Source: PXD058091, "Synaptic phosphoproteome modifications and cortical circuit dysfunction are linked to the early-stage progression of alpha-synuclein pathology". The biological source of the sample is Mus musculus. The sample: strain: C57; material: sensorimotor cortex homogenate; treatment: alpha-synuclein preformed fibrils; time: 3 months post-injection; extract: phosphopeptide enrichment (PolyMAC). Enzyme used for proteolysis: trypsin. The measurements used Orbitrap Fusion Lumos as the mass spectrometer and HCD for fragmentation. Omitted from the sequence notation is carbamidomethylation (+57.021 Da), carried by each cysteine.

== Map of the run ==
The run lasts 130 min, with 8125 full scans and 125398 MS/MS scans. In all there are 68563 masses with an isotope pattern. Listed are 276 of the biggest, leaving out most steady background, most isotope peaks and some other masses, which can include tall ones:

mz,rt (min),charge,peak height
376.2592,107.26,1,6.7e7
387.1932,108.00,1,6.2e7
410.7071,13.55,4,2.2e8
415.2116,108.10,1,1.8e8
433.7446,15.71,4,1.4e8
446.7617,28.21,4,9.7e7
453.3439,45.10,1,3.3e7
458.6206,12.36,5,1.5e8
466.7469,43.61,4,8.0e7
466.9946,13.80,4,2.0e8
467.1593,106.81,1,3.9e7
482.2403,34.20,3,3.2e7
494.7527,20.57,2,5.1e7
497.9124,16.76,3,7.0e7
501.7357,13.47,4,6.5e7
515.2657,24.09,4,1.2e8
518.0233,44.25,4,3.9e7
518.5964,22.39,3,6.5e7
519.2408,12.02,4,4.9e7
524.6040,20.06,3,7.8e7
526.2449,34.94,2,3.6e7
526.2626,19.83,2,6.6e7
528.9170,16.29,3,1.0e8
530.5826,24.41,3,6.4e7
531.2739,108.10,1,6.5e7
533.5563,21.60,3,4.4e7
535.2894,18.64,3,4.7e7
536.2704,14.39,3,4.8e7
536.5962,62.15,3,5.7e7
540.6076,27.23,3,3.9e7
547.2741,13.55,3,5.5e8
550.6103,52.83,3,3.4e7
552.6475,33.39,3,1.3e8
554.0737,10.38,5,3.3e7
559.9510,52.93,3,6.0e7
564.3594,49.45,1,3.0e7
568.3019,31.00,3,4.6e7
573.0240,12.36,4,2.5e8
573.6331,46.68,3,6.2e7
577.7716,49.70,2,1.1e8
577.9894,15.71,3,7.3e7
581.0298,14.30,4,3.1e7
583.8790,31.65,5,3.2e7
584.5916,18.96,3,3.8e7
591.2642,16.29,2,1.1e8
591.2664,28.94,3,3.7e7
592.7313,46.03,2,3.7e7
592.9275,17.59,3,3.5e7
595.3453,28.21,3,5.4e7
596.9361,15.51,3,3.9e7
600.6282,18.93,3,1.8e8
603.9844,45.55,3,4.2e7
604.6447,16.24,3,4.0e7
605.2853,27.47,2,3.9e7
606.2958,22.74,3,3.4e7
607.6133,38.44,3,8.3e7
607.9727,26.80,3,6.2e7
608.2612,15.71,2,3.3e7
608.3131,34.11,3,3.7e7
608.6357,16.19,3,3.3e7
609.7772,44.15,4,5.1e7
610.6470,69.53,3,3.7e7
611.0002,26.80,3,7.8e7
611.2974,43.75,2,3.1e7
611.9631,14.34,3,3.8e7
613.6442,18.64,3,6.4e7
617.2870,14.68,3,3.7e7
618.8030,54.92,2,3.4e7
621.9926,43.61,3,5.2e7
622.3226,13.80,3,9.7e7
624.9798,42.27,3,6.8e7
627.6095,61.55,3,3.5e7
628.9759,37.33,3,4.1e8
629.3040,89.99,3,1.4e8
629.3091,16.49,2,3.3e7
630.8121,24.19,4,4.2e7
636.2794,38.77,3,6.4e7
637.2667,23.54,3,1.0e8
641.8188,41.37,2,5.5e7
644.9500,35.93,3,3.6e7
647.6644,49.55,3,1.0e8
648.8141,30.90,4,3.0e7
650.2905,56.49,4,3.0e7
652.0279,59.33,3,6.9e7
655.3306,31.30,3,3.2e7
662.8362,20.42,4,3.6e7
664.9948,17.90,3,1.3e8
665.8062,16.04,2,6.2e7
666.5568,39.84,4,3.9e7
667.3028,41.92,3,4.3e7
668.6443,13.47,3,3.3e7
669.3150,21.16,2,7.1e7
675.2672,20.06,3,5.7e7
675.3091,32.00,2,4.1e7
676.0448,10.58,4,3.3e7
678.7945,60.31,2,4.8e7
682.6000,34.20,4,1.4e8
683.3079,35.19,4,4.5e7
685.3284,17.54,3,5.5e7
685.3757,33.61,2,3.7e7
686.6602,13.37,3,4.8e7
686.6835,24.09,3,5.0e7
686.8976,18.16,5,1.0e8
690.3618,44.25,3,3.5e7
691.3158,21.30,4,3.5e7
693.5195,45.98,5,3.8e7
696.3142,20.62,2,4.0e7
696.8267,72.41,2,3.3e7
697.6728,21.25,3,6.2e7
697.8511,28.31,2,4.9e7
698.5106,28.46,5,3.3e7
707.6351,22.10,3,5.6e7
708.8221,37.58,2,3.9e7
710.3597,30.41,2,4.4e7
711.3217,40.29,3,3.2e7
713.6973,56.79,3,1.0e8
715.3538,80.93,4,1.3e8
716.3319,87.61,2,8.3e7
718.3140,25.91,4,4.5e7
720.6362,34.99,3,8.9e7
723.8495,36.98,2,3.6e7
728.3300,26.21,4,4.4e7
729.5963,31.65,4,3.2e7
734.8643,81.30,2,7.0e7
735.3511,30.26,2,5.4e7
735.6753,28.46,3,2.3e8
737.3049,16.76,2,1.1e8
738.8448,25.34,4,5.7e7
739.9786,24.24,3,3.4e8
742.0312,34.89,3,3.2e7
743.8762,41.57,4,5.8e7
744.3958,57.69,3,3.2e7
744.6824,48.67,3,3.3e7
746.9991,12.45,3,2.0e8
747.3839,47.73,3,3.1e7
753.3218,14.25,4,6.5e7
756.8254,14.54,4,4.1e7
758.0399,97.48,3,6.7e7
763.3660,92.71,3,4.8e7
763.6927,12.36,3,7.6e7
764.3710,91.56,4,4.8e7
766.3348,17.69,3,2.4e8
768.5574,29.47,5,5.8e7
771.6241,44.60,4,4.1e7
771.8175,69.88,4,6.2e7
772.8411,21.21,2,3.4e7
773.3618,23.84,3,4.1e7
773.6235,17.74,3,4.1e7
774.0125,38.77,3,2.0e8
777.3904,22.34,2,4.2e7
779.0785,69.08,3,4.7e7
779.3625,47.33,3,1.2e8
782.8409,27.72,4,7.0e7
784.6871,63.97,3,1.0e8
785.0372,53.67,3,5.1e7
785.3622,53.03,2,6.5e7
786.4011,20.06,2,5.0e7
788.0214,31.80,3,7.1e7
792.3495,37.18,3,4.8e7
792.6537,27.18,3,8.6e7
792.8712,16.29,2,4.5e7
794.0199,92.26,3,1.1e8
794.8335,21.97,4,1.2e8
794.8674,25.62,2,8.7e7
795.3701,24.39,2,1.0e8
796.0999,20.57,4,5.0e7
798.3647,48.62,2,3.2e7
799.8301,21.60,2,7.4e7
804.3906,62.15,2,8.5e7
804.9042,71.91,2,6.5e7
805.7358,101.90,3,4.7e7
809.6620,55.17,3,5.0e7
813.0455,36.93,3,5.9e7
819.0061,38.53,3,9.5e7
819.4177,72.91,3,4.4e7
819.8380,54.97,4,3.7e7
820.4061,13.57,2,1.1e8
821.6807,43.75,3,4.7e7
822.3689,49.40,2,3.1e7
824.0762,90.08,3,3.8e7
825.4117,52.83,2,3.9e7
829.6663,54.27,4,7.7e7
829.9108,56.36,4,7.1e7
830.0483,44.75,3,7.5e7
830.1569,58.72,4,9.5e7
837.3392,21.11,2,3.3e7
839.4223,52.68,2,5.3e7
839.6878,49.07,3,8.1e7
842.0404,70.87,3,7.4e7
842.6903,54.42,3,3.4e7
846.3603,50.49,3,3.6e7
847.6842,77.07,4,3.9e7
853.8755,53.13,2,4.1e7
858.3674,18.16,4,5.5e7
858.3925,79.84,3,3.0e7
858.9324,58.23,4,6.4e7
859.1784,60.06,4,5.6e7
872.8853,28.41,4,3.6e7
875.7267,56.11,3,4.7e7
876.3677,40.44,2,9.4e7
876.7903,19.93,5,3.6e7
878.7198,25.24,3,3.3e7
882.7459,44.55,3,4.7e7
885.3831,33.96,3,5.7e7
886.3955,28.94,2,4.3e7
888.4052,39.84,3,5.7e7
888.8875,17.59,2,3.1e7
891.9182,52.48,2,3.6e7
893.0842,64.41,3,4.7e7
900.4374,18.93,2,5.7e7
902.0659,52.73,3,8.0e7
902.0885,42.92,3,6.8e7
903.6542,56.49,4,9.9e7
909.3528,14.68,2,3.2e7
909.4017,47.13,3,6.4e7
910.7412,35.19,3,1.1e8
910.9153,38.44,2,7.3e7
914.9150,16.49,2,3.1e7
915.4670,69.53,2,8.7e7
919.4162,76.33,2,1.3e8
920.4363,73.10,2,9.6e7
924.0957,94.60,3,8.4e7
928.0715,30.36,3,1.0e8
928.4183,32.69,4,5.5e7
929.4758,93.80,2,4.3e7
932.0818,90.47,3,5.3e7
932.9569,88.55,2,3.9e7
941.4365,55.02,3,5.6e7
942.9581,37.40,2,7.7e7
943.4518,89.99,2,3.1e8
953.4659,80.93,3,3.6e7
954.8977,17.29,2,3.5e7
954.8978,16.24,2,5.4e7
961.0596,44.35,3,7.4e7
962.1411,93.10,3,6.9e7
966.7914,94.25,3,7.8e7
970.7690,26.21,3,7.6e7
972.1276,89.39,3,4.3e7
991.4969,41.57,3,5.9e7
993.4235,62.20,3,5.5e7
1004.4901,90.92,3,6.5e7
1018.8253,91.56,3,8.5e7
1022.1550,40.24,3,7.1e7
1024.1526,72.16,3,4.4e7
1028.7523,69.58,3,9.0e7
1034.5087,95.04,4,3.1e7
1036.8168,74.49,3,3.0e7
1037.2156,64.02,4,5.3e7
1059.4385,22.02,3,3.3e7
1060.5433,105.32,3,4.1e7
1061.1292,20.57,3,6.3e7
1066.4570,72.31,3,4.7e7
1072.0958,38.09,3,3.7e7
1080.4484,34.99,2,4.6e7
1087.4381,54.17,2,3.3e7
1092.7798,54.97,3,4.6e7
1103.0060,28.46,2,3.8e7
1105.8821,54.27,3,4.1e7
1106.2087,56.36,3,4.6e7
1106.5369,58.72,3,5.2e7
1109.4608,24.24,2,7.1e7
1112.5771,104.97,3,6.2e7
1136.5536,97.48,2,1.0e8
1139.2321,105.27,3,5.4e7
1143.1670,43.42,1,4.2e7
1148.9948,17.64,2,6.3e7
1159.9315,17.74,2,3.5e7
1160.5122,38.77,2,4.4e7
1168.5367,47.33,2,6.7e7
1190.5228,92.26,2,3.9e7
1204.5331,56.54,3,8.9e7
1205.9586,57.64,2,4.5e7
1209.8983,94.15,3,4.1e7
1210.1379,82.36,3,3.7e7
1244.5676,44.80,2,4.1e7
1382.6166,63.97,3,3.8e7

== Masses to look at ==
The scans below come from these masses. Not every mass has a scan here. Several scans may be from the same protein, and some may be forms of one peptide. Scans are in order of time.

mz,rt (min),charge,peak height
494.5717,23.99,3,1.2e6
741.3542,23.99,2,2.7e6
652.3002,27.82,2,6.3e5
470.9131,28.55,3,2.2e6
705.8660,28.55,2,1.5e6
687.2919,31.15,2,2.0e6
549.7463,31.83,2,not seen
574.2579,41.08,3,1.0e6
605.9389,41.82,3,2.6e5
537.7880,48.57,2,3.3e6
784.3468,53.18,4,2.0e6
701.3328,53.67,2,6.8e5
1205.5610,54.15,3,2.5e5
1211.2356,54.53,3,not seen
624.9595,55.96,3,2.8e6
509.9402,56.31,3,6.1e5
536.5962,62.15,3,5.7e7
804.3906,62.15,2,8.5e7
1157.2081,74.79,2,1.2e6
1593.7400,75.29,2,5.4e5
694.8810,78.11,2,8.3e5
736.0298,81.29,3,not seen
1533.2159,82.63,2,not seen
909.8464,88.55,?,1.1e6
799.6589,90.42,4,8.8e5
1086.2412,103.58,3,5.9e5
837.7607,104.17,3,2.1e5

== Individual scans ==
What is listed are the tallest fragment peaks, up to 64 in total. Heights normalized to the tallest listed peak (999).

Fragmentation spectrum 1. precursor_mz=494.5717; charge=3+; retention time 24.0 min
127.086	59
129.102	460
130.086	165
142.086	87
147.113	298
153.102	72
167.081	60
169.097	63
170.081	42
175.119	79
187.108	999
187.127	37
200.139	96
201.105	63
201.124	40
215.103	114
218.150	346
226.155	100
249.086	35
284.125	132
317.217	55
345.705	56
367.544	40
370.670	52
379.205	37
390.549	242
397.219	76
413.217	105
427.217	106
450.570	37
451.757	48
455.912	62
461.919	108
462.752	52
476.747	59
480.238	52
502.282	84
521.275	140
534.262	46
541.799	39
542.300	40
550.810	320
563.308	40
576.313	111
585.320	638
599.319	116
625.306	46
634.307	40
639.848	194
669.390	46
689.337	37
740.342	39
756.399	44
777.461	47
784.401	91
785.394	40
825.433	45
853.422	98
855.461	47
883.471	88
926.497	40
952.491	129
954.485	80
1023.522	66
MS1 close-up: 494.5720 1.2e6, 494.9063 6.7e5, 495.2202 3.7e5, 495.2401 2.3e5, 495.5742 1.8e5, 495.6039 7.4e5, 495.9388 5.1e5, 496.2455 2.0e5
Annotated peaks: 147.113 (y1 +K) | 218.150 (y2 +A) | 317.217 (y3 +V) | 451.757 (y8^2) | 502.282 (y9^2 +T) | 550.810 (y10^2 +P) | 634.307 (y11^2 +S[Phospho]) | 215.103 (b2 +DV) | 129.102 (y1-18) | 130.086 (y1-17) | 200.139 (y2-18) | 201.124 (y2-17) | 541.799 (y10-18^2) | 585.320 (y11-98^2) | 625.306 (y11-18^2) | 284.125 (b3-98) | 534.262 (b10-98^2) | 187.108 (a2) | 542.300 (y10-18^2 isotope)
Sequences that fit:
  DVS[Phospho]PTSRDNLVAK 0.99

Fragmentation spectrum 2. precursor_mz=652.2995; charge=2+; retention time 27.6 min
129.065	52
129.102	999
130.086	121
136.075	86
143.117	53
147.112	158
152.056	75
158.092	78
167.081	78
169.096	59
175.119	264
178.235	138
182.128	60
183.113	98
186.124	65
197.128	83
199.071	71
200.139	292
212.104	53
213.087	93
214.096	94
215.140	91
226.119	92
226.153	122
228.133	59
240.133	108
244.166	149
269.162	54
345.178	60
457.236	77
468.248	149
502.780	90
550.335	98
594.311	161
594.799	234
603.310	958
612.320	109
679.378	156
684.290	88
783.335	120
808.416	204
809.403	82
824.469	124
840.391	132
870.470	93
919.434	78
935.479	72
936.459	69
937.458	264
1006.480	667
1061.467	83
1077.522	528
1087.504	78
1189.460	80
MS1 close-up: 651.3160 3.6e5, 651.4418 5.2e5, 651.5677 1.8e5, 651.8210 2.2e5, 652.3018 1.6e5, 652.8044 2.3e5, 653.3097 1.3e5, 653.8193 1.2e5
Annotated peaks: 175.119 (y1 +R) | 550.335 (y4 +YVI) | 679.378 (y5 +E) | 808.416 (y6 +E) | 937.458 (y7 +E) | 200.139 (b2 +KA) | 158.092 (y1-17) | 1006.480 (y8-98) | 1077.522 (y9-98) | 182.128 (b2-18) | 183.113 (b2-17) | 269.162 (b3-98) | 603.310 (prec-98^2) | 136.075 (Imm-Y)
Sequences that fit:
  KAS[Phospho]EEEYVIR 0.99

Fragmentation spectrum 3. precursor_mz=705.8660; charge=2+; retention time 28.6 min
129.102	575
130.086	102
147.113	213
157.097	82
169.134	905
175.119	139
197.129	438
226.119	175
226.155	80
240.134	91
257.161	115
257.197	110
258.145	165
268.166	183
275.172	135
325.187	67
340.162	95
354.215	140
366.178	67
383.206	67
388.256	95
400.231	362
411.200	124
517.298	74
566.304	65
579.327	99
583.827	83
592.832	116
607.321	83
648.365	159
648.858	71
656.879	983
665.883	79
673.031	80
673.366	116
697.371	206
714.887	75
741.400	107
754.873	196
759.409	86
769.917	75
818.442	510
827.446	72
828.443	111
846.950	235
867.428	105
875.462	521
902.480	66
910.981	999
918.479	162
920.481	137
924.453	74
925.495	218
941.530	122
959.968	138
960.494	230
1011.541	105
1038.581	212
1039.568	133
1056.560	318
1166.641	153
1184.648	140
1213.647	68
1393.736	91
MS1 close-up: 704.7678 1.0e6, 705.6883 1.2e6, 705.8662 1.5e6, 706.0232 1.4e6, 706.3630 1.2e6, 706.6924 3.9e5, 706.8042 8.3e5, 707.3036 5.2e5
Annotated peaks: 147.113 (y1 +K) | 275.172 (y2 +Q) | 388.256 (y3 +I) | 517.298 (y4 +E) | 257.197 (b2 +KK) | 129.102 (y1-18) | 130.086 (y1-17) | 257.161 (y2-18) | 258.145 (y2-17) | 828.443 (y7-98) | 941.530 (y8-98) | 1056.560 (y9-98) | 1184.648 (y10-98) | 592.832 (y10-98^2) | 354.215 (b3-18) | 925.495 (b8-98) | 1038.581 (b9-98) | 1166.641 (b10-98) | 583.827 (b10-98^2) | 656.879 (prec-98^2)
Sequences that fit:
  KKDLS[Phospho]LEEIQK 0.99

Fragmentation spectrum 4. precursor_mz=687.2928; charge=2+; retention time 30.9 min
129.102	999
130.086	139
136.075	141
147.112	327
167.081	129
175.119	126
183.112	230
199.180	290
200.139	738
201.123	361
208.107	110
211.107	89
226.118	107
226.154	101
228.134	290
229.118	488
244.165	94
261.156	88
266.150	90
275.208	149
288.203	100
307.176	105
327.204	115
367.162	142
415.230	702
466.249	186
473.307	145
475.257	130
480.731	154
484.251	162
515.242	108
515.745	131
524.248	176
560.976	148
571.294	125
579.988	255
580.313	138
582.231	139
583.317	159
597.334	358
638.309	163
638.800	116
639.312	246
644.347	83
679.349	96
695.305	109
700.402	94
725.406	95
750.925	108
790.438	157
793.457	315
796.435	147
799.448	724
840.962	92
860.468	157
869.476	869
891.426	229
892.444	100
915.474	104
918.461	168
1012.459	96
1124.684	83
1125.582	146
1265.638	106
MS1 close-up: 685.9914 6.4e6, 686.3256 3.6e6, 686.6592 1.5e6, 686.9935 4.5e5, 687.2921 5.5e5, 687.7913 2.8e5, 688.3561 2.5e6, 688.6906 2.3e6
Annotated peaks: 147.112 (y1 +K) | 261.156 (y2 +N) | 415.230 (y4 +PG) | 582.231 (y5 +S[Phospho]) | 695.305 (y6 +L) | 891.426 (y8 +PV) | 229.118 (b2 +LD) | 129.102 (y1-18) | 130.086 (y1-17) | 484.251 (y5-98) | 597.334 (y6-98) | 793.457 (y8-98) | 480.731 (y9-98^2) | 524.248 (y10-98^2) | 211.107 (b2-18) | 201.123 (a2) | 638.309 (prec-98^2)
Sequences that fit:
  LDSS[Phospho]PVLS[Phospho]PGNK 0.95

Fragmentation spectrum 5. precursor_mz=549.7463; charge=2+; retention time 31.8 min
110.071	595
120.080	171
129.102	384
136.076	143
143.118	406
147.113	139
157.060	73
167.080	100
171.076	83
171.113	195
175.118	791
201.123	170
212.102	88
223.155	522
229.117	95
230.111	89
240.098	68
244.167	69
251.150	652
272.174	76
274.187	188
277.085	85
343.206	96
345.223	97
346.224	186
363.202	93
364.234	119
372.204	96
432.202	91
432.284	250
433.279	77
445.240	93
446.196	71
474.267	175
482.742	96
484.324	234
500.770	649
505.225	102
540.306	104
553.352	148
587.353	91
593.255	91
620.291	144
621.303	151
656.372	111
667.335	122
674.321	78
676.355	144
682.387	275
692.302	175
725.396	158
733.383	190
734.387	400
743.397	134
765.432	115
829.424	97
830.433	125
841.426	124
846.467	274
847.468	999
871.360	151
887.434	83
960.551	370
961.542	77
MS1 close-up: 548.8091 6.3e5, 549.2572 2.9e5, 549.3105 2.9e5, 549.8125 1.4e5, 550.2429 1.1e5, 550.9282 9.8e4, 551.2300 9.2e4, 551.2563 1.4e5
Annotated peaks: 175.118 (y1 +R) | 274.187 (y2 +V) | 345.223 (y3 +A) | 474.267 (y4 +E) | 587.353 (y5 +L) | 171.076 (b2 +[Acetyl]-AG) | 656.372 (y6-98) | 743.397 (y7-98) | 372.204 (y7-98^2) | 830.433 (y8-98) | 240.098 (b3-18) | 230.111 (a3)
Sequences that fit:
  [Acetyl]-AGSSS[Phospho]LEAVR 0.90
  [Acetyl]-AGSS[Phospho]SLEAVR 0.10

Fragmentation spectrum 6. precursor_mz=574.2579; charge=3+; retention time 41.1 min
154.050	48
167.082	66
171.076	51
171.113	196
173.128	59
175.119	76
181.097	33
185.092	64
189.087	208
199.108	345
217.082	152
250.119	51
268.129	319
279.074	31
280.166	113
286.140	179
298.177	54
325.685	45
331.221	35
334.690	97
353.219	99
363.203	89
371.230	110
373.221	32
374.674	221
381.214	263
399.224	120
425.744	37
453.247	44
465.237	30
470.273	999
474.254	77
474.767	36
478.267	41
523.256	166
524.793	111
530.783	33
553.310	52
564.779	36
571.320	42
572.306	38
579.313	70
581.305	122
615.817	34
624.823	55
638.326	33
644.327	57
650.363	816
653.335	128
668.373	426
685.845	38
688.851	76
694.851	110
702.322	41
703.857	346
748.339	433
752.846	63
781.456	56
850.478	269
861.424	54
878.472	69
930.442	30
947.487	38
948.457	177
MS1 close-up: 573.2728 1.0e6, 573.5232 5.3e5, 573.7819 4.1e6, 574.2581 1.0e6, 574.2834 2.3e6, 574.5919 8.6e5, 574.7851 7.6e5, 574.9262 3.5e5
Annotated peaks: 175.119 (y1 +R) | 331.221 (y2 +R) | 702.322 (y12^2) | 752.846 (y13^2 +T) | 217.082 (b2 +SE) | 861.424 (y7-17) | 530.783 (y9-98^2) | 581.305 (y10-98^2) | 624.823 (y11-98^2) | 653.335 (y12-98^2) | 703.857 (y13-98^2) | 189.087 (a2)
Sequences that fit:
  SETGSTIS[Phospho]MSSLERR 0.45
  SETGST[Phospho]ISMSSLERR 0.30
  SETGSTISMSS[Phospho]LERR 0.10
  SETGSTISMS[Phospho]SLERR 0.10

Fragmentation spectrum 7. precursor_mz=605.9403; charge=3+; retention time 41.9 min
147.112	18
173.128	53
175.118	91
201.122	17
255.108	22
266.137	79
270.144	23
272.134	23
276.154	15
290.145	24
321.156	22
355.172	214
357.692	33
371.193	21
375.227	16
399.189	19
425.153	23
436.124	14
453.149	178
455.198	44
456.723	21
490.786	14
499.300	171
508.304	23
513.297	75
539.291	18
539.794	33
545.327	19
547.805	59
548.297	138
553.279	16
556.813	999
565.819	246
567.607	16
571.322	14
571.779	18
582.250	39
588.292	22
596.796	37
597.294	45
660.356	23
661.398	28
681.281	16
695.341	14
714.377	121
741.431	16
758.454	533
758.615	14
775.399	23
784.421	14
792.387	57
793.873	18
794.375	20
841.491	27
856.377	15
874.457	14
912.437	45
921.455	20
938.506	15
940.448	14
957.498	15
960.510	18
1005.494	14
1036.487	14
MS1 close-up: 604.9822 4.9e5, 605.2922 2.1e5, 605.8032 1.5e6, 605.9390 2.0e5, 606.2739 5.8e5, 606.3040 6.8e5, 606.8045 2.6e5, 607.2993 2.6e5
Annotated peaks: 147.112 (y1 +K) | 276.154 (y2 +E) | 375.227 (y3 +V) | 545.327 (y5 +GI) | 660.356 (y6 +N[Deamidated]) | 874.457 (y8 +VD) | 1005.494 (y9 +M) | 571.779 (y10^2 +H) | 793.873 (y14^2) | 794.375 (y14^2 isotope)
Sequences that fit:
  NDGNCIHMVDN[Deamidated]GIVEK 0.90

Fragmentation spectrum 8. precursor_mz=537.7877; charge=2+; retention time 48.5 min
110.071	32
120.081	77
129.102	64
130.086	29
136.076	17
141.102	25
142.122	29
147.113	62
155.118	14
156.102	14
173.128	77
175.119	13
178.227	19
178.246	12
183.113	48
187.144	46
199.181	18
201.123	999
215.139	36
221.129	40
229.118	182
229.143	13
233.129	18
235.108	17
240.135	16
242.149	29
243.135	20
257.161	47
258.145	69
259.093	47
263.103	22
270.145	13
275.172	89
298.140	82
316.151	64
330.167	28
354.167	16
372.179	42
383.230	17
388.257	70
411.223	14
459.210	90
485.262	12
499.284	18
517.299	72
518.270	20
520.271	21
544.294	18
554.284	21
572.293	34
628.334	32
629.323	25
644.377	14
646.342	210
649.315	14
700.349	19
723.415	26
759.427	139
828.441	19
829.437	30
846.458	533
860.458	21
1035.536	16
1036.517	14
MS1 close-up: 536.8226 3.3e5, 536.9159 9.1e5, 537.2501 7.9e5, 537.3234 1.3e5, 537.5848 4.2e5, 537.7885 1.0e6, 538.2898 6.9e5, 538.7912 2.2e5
Relative to scan 3, this peptide measures about 336.16 Da lighter. Recurring here: scan 3's y1, y2, y3 and y4.
Annotated peaks: 147.113 (y1 +K) | 275.172 (y2 +Q) | 388.257 (y3 +I) | 517.299 (y4 +E) | 646.342 (y5 +E) | 759.427 (y6 +L) | 846.458 (y7 +S) | 229.118 (b2 +DL) | 316.151 (b3 +S) | 129.102 (y1-18) | 130.086 (y1-17) | 257.161 (y2-18) | 258.145 (y2-17) | 499.284 (y4-18) | 628.334 (y5-18) | 828.441 (y7-18) | 829.437 (y7-17) | 298.140 (b3-18) | 411.223 (b4-18) | 201.123 (a2) | 215.139 (internal-LE-28) | 242.149 (internal-IQ) | 243.135 (internal-LE) | 259.093 (internal-EE) | 330.167 (internal-SLE) | 354.167 (internal-LEE-18) | 372.179 (internal-LEE) | 459.210 (internal-SLEE) | 485.262 (internal-LEEI)
Sequences that fit:
  DLSLEEIQK 0.99

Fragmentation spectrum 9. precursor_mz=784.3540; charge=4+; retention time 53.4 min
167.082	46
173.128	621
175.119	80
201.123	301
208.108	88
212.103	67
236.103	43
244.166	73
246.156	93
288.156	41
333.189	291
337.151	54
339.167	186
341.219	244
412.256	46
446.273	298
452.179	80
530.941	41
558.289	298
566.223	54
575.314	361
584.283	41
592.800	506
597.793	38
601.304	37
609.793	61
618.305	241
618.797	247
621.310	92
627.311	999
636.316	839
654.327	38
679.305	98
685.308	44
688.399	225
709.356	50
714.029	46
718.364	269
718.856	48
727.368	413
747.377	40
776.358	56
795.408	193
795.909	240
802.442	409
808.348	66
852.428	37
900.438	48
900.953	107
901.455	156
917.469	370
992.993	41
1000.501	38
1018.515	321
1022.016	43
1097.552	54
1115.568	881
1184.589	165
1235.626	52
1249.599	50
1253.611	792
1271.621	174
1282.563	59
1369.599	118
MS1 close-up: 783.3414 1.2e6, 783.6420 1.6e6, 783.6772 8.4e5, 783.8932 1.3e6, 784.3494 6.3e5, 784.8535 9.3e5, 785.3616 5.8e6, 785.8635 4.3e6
Annotated peaks: 244.166 (y2 +PK) | 341.219 (y3 +P) | 412.256 (y4 +A) | 795.408 (y14^2) | 852.428 (y15^2 +N) | 900.953 (y16^2 +P) | 992.993 (y18^2 +PS) | 795.909 (y14^2 isotope) | 901.455 (y16^2 isotope)
Sequences that fit:
  QNS[Phospho]DPTSEGPGPSPNPPSWVRPDNEAPPK 0.35
  QNSDPTS[Phospho]EGPGPSPNPPSWVRPDNEAPPK 0.30
  QNSDPT[Phospho]SEGPGPSPNPPSWVRPDNEAPPK 0.20
  QNSDPTSEGPGPS[Phospho]PNPPSWVRPDNEAPPK 0.05

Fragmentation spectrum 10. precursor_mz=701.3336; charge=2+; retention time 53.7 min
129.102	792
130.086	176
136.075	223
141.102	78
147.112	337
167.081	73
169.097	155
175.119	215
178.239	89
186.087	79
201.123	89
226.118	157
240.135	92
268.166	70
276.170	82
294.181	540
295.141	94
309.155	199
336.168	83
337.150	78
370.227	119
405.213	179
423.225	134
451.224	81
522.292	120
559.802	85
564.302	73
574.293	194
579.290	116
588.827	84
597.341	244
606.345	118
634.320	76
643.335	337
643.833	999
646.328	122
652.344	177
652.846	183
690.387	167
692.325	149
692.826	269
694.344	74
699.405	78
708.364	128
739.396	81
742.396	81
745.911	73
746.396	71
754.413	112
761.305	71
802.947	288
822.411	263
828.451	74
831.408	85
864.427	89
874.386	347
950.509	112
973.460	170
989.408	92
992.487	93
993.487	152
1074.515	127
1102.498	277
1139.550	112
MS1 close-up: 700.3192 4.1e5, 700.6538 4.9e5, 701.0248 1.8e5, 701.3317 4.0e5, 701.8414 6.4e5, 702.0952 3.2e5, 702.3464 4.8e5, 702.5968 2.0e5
Annotated peaks: 147.112 (y1 +K) | 294.181 (y2 +F) | 423.225 (y3 +E) | 522.292 (y4 +V) | 708.364 (y5 +W) | 822.411 (y6 +N) | 950.509 (y7 +K) | 186.087 (b2 +QG) | 129.102 (y1-18) | 130.086 (y1-17) | 276.170 (y2-18) | 405.213 (y3-18) | 559.802 (y9-98^2) | 579.290 (b10-98^2) | 652.344 (prec-98^2) | 692.325 (prec-18^2) | 652.846 (prec-98^2 isotope)
Sequences that fit:
  QGS[Phospho]VKNWVEFK 0.99

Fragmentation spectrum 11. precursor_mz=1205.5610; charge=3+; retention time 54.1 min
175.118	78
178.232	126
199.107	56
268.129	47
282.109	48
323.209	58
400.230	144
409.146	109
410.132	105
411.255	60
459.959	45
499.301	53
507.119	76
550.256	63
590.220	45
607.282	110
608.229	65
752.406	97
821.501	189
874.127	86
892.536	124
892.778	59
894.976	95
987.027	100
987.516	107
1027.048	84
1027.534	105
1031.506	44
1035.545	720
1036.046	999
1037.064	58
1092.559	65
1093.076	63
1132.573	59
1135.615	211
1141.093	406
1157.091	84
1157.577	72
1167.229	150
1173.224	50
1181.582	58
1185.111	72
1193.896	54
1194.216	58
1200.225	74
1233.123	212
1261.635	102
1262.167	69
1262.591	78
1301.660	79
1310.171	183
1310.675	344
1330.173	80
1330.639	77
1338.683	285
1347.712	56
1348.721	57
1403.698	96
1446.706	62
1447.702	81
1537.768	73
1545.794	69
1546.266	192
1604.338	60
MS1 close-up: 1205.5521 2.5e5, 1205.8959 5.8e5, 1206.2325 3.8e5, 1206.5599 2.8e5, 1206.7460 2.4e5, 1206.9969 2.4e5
Annotated peaks: 175.118 (y1 +R) | 400.230 (y3 +PQ) | 499.301 (y4 +V) | 821.501 (y7 +PPK) | 411.255 (y7^2) | 892.536 (y8 +A) | 1135.615 (y10 +NE) | 1347.712 (y12 +PD) | 752.406 (y13^2 +R) | 894.976 (y15^2 +WV) | 987.027 (y17^2 +PS) | 1035.545 (y18^2 +P) | 1092.559 (y19^2 +N) | 1141.093 (y20^2 +P) | 1233.123 (y22^2 +PS) | 1261.635 (y23^2 +G) | 1310.171 (y24^2 +P) | 1338.683 (y25^2 +G) | 1446.706 (y27^2 +SE) | 1545.794 (y29^2 +PT) | 1027.048 (y18-17^2) | 1132.573 (y20-17^2) | 1301.660 (y24-17^2) | 1330.173 (y25-17^2) | 507.119 (b4-18) | 199.107 (internal-PT) | 323.209 (internal-PPK) | 1036.046 (y18^2 isotope) | 1310.675 (y24^2 isotope) | 1348.721 (y12 isotope)
Sequences that fit:
  QNS[Phospho]DPTSEGPGPSPNPPSWVRPDNEAPPKVPQR 0.90
  QNSDPT[Phospho]SEGPGPSPNPPSWVRPDNEAPPKVPQR 0.10

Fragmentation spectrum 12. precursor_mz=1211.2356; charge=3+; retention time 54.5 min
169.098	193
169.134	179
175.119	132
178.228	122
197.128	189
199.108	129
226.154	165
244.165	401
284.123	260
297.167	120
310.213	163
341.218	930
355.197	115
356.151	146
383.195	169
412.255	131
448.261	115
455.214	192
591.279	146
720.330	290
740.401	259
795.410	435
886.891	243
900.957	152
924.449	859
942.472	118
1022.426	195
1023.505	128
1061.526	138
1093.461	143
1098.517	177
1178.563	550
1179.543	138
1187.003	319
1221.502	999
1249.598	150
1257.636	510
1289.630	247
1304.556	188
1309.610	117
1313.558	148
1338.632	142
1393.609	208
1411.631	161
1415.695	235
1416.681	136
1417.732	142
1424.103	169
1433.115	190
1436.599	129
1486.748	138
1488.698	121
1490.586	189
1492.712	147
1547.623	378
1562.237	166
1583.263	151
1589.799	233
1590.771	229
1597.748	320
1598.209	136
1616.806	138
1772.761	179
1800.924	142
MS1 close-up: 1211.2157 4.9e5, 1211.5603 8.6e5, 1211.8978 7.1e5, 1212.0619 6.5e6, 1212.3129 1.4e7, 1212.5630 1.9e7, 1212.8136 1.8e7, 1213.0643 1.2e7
Annotated peaks: 244.165 (y2 +PK) | 412.255 (y4 +AP) | 1023.505 (y9) | 1589.799 (y14) | 795.410 (y14^2) | 1800.924 (y16 +PN) | 900.957 (y16^2) | 341.218 (b4) | 740.401 (b7 +RQN[Deamidated]) | 1022.426 (b9 +S[Phospho]D) | 1436.599 (b13) | 226.154 (y2-18) | 1061.526 (y20-17^2) | 924.449 (b9-98) | 1338.632 (b13-98) | 1492.712 (b15-98) | 1178.563 (prec-98^3) | 284.123 (internal-EGP)
Sequences that fit:
  GAVIRQN[Deamidated]S[Phospho]DPTSEGPGPSPNPPSWVRPDNEAPPK 0.75
  GAVIRQ[Deamidated]NS[Phospho]DPTSEGPGPSPNPPSWVRPDNEAPPK 0.15

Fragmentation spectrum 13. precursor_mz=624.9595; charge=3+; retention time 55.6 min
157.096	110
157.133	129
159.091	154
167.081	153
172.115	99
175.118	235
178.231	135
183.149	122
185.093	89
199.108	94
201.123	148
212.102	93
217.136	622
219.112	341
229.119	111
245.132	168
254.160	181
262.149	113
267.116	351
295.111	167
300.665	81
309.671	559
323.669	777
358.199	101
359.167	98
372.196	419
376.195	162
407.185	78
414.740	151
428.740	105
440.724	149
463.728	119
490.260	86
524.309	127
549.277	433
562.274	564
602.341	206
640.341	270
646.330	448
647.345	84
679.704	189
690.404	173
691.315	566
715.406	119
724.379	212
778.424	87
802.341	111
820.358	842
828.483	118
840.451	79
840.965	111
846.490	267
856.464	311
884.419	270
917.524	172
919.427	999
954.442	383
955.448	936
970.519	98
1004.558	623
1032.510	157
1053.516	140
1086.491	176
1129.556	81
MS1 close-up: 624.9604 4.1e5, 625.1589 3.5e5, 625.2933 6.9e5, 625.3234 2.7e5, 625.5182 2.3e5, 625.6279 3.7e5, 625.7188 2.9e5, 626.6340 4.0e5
Annotated peaks: 175.118 (y1 +R) | 262.149 (y2 +S) | 376.195 (y3 +N) | 562.274 (y4 +W) | 691.315 (y5 +E) | 820.358 (y6 +E) | 919.427 (y7 +V) | 1032.510 (y8 +I) | 1129.556 (y9 +P) | 254.160 (b2 +RP) | 954.442 (b8) | 1053.516 (b9 +V) | 359.167 (y3-17) | 802.341 (y6-18) | 549.277 (b5-98) | 646.330 (b6-98) | 323.669 (b6-98^2) | 372.196 (b7-98^2) | 856.464 (b8-98) | 428.740 (b8-98^2) | 201.123 (internal-VE-28) | 229.119 (internal-VE) | 159.091 (Imm-W)
Sequences that fit:
  RPPES[Phospho]PPIVEEWNSR 0.99

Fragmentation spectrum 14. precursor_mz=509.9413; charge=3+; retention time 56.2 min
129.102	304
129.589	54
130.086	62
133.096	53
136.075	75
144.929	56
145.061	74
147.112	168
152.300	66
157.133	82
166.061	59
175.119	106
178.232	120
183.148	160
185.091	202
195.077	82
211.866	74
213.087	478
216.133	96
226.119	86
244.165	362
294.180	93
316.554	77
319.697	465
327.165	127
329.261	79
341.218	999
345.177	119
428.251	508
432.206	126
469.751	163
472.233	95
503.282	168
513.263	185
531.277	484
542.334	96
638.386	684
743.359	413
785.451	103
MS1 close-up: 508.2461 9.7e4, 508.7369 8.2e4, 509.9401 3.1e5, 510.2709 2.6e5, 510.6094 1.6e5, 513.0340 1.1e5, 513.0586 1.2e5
Annotated peaks: 147.112 (y1 +K) | 244.165 (y2 +P) | 341.218 (y3 +P) | 428.251 (y4 +S) | 638.386 (y6 +PL) | 319.697 (y6^2) | 785.451 (y7 +F) | 216.133 (b2 +SK) | 345.177 (b3 +E) | 432.206 (b4 +S) | 531.277 (b5 +V) | 743.359 (b7 +PD) | 129.102 (y1-18) | 130.086 (y1-17) | 327.165 (b3-18) | 513.263 (b5-18) | 503.282 (a5) | 185.091 (internal-SP) | 213.087 (internal-PD)
Sequences that fit:
  SKESVPDFPLSPPK 0.99

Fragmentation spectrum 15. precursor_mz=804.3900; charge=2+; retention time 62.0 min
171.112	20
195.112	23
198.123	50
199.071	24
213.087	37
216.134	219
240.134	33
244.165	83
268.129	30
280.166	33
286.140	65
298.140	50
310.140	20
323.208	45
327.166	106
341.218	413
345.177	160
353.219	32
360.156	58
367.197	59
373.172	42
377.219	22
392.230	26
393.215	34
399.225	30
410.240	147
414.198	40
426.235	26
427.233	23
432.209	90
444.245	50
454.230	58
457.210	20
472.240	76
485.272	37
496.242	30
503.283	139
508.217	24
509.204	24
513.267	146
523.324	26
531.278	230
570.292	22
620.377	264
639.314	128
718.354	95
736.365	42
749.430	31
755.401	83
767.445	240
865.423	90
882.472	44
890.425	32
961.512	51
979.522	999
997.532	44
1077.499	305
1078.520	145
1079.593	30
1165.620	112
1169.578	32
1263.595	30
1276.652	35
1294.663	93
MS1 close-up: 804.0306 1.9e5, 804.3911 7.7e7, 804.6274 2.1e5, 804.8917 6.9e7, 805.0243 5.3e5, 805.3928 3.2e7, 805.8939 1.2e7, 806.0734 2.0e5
Compared with scan 14, this peptide measures about 79.96 Da heavier. Recurring here: scan 14's b2, b3, b4, b5, y2 and y3. Shifted by that mass: scan 14's y4 to 508.217, y6 to 718.354, y7 to 865.423.
Annotated peaks: 244.165 (y2 +PK) | 341.218 (y3 +P) | 508.217 (y4 +S[Phospho]) | 718.354 (y6 +PL) | 865.423 (y7 +F) | 1077.499 (y9 +PD) | 1263.595 (y11 +SV) | 216.134 (b2 +SK) | 345.177 (b3 +E) | 432.209 (b4 +S) | 531.278 (b5 +V) | 890.425 (b8 +PDF) | 323.208 (y3-18) | 410.240 (y4-98) | 523.324 (y5-98) | 620.377 (y6-98) | 767.445 (y7-98) | 882.472 (y8-98) | 979.522 (y9-98) | 1165.620 (y11-98) | 1294.663 (y12-98) | 198.123 (b2-18) | 327.166 (b3-18) | 414.198 (b4-18) | 513.267 (b5-18) | 1169.578 (b11-98) | 503.283 (a5) | 755.401 (prec-98^2) | 195.112 (internal-PP) | 213.087 (internal-PD) | 360.156 (internal-PDF) | 444.245 (internal-KESV) | 457.210 (internal-PDFP) | 570.292 (internal-PDFPL)
Sequences that fit:
  SKESVPDFPLS[Phospho]PPK 0.99

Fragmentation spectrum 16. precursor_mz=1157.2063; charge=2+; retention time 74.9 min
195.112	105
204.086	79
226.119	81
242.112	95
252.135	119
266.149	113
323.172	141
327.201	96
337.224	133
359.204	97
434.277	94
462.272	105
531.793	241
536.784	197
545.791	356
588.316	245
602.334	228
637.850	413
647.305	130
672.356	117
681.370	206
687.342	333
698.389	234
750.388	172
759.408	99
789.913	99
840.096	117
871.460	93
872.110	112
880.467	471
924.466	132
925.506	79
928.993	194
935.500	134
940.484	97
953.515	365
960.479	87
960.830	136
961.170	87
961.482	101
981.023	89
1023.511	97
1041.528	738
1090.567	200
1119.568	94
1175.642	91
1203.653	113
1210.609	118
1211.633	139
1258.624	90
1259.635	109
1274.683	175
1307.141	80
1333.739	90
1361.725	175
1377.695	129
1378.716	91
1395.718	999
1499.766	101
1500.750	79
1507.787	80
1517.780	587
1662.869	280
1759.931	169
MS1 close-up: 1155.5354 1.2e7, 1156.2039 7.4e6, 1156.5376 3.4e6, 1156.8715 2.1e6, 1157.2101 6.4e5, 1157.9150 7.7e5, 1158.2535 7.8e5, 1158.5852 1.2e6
Annotated peaks: no ion series assigned
Sequences that fit:
  S[Phospho]LLSPRTLLLLLLSLALLGAR 0.50
  SLLS[Phospho]PRTLLLLLLSLALLGAR 0.05
  none of these 0.45

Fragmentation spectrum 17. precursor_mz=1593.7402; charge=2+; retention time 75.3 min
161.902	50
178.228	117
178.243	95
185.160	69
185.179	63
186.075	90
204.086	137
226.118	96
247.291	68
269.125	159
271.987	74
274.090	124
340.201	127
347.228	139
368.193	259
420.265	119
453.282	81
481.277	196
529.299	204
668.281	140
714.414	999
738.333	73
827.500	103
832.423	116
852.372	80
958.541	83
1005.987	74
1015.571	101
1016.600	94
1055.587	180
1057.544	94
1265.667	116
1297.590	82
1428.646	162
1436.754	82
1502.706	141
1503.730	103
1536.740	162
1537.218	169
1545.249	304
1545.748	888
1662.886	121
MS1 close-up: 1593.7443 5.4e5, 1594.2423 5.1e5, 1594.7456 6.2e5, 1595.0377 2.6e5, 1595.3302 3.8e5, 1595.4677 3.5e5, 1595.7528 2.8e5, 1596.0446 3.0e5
Annotated peaks: 347.228 (y3 +ISK) | 714.414 (y7) | 827.500 (y8 +L) | 1015.571 (y10 +ST) | 1265.667 (y12 +SY) | 1537.218 (y28^2) | 1428.646 (y26-17^2) | 269.125 (internal-PGN) | 368.193 (internal-PGNV) | 481.277 (internal-PGNVI)
Sequences that fit:
  ISLNDDEEEKGT[Phospho]NPEGLSYSTLPGNVISK 0.35
  IS[Phospho]LNDDEEEKGTNPEGLSYSTLPGNVISK 0.15
  ISLNDDEEEKGTNPEGLS[Phospho]YSTLPGNVISK 0.05
  none of these 0.45

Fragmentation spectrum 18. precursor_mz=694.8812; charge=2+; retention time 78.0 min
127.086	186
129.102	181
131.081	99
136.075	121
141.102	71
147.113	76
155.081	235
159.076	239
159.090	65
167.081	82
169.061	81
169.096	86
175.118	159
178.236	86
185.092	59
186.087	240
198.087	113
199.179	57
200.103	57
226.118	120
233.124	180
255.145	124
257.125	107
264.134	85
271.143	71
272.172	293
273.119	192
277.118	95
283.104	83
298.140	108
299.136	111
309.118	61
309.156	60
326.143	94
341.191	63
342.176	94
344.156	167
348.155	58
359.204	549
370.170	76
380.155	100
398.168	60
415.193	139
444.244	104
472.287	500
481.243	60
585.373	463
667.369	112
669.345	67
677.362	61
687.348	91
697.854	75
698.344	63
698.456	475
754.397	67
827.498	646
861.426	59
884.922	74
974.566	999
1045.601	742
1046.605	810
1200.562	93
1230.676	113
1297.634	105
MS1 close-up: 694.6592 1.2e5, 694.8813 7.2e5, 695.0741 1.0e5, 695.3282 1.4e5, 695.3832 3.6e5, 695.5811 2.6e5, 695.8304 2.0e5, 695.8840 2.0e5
Annotated peaks: 175.118 (y1 +R) | 272.172 (y2 +P) | 359.204 (y3 +S) | 472.287 (y4 +L) | 585.373 (y5 +I) | 698.456 (y6 +L) | 827.498 (y7 +E) | 974.566 (y8 +F) | 1045.601 (y9 +A) | 1230.676 (y11 +GQ) | 159.076 (b2 +AS) | 344.156 (b4 +GQ) | 415.193 (b5 +A) | 255.145 (y2-17) | 341.191 (y3-18) | 342.176 (y3-17) | 198.087 (b3-18) | 326.143 (b4-18) | 398.168 (b5-17) | 131.081 (a2) | 167.081 (internal-SP-18) | 185.092 (internal-SP) | 186.087 (internal-GQ) | 200.103 (internal-QA) | 257.125 (internal-GQA) | 273.119 (internal-SGQ) | 277.118 (internal-FE) | 348.155 (internal-AFE) | 1046.605 (y9 isotope)
Sequences that fit:
  ASGQAFELILSPR 0.99

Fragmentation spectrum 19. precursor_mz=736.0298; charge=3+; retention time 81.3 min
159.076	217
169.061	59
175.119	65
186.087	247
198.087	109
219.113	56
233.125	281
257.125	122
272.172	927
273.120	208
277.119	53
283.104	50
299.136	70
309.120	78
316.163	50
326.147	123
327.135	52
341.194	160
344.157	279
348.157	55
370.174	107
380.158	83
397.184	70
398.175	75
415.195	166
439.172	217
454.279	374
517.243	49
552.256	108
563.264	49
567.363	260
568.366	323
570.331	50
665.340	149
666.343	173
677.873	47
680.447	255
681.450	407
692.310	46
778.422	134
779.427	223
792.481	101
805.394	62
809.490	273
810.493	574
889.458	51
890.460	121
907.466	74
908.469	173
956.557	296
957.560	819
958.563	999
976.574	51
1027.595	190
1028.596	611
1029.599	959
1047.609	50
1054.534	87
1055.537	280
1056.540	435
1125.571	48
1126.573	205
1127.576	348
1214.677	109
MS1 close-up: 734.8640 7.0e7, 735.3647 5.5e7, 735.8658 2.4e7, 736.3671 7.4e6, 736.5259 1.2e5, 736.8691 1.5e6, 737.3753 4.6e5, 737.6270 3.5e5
Annotated peaks: 175.119 (y1 +R) | 272.172 (y2 +P) | 439.172 (y3 +S[Phospho]) | 552.256 (y4 +L) | 665.340 (y5 +I) | 778.422 (y6 +L) | 907.466 (y7 +E) | 1054.534 (y8 +F) | 1125.571 (y9 +A) | 341.194 (y3-98) | 454.279 (y4-98) | 567.363 (y5-98) | 680.447 (y6-98) | 809.490 (y7-98) | 889.458 (y7-18) | 956.557 (y8-98) | 1027.595 (y9-98) | 257.125 (internal-GQA) | 348.157 (internal-AFE) | 568.366 (y5-98 isotope) | 666.343 (y5 isotope) | 681.450 (y6-98 isotope) | 779.427 (y6 isotope) | 810.493 (y7-98 isotope) | 890.460 (y7-18 isotope) | 908.469 (y7 isotope) | 957.560 (y8-98 isotope) | 958.563 (y8-98 2nd isotope) | 1028.596 (y9-98 isotope) | 1029.599 (y9-98 2nd isotope) | 1055.537 (y8 isotope) | 1056.540 (y8 2nd isotope) | 1126.573 (y9 isotope) | 1127.576 (y9 2nd isotope)
Sequences that fit:
  ELEKRAS[Phospho]GQAFELILS[Phospho]PR at M+2 0.98

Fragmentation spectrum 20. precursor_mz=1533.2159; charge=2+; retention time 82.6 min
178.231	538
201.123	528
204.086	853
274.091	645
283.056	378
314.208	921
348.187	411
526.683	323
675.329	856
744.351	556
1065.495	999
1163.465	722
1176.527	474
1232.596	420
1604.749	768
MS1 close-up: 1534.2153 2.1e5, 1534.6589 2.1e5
Annotated peaks: 348.187 (y3 +NSK) | 675.329 (y6 +PTE) | 1163.465 (y10) | 201.123 (b2 +SL) | 314.208 (b3 +L) | 744.351 (y7-98) | 1065.495 (y10-98)
Sequences that fit:
  SLLLADSNGYTNLPDVVQPSHS[Phospho]PTENSK at M+2 0.50
  none of these 0.50

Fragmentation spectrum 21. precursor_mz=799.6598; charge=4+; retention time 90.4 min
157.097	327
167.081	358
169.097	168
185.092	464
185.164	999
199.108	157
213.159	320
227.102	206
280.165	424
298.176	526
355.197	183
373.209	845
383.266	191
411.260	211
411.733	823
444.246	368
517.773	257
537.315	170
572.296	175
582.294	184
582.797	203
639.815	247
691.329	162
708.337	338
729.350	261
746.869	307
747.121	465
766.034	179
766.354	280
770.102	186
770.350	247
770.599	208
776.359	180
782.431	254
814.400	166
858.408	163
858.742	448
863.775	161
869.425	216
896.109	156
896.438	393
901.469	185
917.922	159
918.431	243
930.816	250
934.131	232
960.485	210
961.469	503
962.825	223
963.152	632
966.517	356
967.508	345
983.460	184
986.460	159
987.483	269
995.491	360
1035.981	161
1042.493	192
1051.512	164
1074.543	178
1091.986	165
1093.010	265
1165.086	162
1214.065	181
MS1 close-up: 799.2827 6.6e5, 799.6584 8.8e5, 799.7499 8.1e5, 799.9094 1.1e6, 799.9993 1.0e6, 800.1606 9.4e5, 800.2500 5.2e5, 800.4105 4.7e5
Annotated peaks: 373.209 (y3 +PEK) | 444.246 (y4 +A) | 572.296 (y5 +Q) | 782.431 (y7 +PL) | 966.517 (y9 +PS) | 917.922 (y16^2) | 1035.981 (y18^2 +HV) | 858.408 (y22^3) | 896.109 (y23^3 +L) | 213.159 (b2 +IV) | 355.197 (y3-18) | 901.469 (b16-18^2) | 185.164 (a2) | 280.165 (internal-PSL-18) | 298.176 (internal-PSL) | 411.260 (internal-PSLL) | 858.742 (y22^3 isotope) | 896.438 (y23^3 isotope) | 918.431 (y16^2 isotope)
Sequences that fit:
  IVPSLLFNLQHVEEAESRS[Phospho]PSPLQAPEK 0.60
  IVPSLLFNLQHVEEAES[Phospho]RSPSPLQAPEK 0.20
  IVPSLLFNLQHVEEAESRSPS[Phospho]PLQAPEK 0.05
  none of these 0.15

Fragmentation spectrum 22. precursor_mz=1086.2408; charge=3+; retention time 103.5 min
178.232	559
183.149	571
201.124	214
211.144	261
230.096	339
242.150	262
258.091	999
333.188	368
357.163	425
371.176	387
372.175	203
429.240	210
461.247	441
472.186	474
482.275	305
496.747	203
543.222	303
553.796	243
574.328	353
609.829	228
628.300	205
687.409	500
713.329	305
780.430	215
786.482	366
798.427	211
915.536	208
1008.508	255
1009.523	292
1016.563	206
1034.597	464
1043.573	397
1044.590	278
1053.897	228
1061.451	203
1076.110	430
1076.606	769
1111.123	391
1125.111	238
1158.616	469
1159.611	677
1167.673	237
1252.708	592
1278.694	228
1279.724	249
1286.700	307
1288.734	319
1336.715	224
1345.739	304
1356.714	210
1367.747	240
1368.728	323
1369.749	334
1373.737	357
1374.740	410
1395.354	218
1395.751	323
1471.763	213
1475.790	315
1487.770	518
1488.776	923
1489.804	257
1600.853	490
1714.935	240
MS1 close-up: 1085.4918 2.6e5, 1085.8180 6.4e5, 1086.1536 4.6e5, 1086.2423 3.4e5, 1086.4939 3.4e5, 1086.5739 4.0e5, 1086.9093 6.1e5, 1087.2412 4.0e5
Annotated peaks: 333.188 (y3 +TGR) | 461.247 (y4 +Q) | 574.328 (y5 +L) | 687.409 (y6 +L) | 786.482 (y7 +V) | 915.536 (y8 +E) | 1043.573 (y9 +Q) | 1158.616 (y10 +D) | 1286.700 (y11 +K) | 1373.737 (y12 +S) | 1487.770 (y13 +N) | 1600.853 (y14 +L) | 1076.110 (y19^2) | 1159.611 (y20^2 +S[Phospho]) | 1336.715 (y24^2) | 211.144 (b2 +IP) | 371.176 (b3 +C) | 713.329 (b7) | 1356.714 (y12-17) | 1008.508 (b10-98) | 183.149 (a2) | 242.150 (internal-AGL) | 472.186 (internal-PCVD) | 543.222 (internal-PCVDA) | 1076.606 (y19^2 isotope) | 1374.740 (y12 isotope) | 1488.776 (y13 isotope)
Sequences that fit:
  IPCVDAGLIS[Phospho]PLVQLLNSKDQEVLLQTGR 0.99

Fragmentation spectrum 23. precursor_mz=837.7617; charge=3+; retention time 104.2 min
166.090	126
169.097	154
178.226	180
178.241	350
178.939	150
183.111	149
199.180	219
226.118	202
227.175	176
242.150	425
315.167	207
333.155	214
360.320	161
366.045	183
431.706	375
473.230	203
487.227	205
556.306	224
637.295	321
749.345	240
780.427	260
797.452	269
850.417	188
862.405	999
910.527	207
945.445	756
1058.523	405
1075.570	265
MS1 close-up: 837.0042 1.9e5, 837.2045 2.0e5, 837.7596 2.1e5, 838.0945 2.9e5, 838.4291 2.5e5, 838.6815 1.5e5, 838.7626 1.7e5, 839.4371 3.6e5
Annotated peaks: 637.295 (y6) | 862.405 (y8 +PQ) | 431.706 (y8^2) | 242.150 (b2 +IQ) | 556.306 (b6) | 797.452 (b8 +LQ) | 910.527 (b9 +L) | 945.445 (y9-98) | 473.230 (y9-98^2) | 1058.523 (y10-98) | 780.427 (b8-17) | 199.180 (internal-IL-28) | 226.118 (internal-PQ) | 227.175 (internal-IL) | 315.167 (internal-GSGI) | 333.155 (internal-FAN)
Sequences that fit:
  IQGSGILQLFANLLT[Phospho]PQASCTAK 0.90

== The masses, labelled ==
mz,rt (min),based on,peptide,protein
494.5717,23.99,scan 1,DVS[Phospho]PTSRDNLVAK,Cttnbp2
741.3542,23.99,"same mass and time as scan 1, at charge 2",DVS[Phospho]PTSRDNLVAK,Cttnbp2
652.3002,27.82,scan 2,KAS[Phospho]EEEYVIR,Arhgef6
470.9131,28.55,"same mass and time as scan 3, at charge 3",KKDLS[Phospho]LEEIQK,Stmn1 (or a close relative)
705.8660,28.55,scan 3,KKDLS[Phospho]LEEIQK,Stmn1 (or a close relative)
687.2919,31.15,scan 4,LDSS[Phospho]PVLS[Phospho]PGNK,Mink1
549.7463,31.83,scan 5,[Acetyl]-AGSSS[Phospho]LEAVR (site uncertain),a variant or close relative of Tpm3-rs7
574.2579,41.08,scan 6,SETGSTIS[Phospho]MSSLERR (site uncertain),Adgrb3
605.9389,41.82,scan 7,NDGNCIHMVDN[Deamidated]GIVEK,Rap1gds1
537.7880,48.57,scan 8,DLSLEEIQK,Stmn1 (or a close relative)
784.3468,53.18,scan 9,QNS[Phospho]DPTSEGPGPSPNPPSWVRPDNEAPPK (site uncertain),Mink1
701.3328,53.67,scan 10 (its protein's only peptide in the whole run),QGS[Phospho]VKNWVEFK,Arc (rests on one peptide)
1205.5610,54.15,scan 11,QNS[Phospho]DPTSEGPGPSPNPPSWVRPDNEAPPKVPQR (site uncertain),Mink1
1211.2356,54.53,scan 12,GAVIRQN[Deamidated]S[Phospho]DPTSEGPGPSPNPPSWVRPDNEAPPK (uncertain),Mink1
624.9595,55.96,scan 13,RPPES[Phospho]PPIVEEWNSR,Ramac
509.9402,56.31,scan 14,SKESVPDFPLSPPK,Stmn1
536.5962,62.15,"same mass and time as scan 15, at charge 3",SKESVPDFPLS[Phospho]PPK,Stmn1
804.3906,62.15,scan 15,SKESVPDFPLS[Phospho]PPK,Stmn1
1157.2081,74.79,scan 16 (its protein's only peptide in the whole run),S[Phospho]LLSPRTLLLLLLSLALLGAR (only a guess),"Nicol1, if the peptide is right (rests on one peptide)"
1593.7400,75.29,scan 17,ISLNDDEEEKGT[Phospho]NPEGLSYSTLPGNVISK (only a guess),"Adgrb3, if the peptide is right"
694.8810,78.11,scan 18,ASGQAFELILSPR,Stmn1
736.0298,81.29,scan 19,ELEKRAS[Phospho]GQAFELILS[Phospho]PR at M+2,Stmn1
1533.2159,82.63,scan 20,SLLLADSNGYTNLPDVVQPSHS[Phospho]PTENSK at M+2 (uncertain),"Mink1, if the peptide is right"
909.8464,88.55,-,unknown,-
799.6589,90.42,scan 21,IVPSLLFNLQHVEEAESRS[Phospho]PSPLQAPEK (site uncertain),Efr3b
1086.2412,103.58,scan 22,IPCVDAGLIS[Phospho]PLVQLLNSKDQEVLLQTGR,Rap1gds1
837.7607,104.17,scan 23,IQGSGILQLFANLLT[Phospho]PQASCTAK,Rap1gds1

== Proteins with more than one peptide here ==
- Scans 3, 8, 14, 15, 18 and 19: 5 peptides of Stathmin (Stmn1, P54227). These scans cover residues 10-52 of its 149 residues. 2 of the peptides could also come from a close relative.
- Scans 4, 9, 11 and 12: 4 peptides of Misshapen-like kinase 1 (Mink1, Q9JM52). These scans cover residues 637-674 and 743-754 of its 1308 residues. Scan 20 may belong here too.
- Scans 7, 22 and 23: 3 peptides of Rap1 GTPase-GDP dissociation stimulator 1 (Rap1gds1, E9Q912). These scans cover residues 45-67, 83-111 and 346-361 of its 607 residues.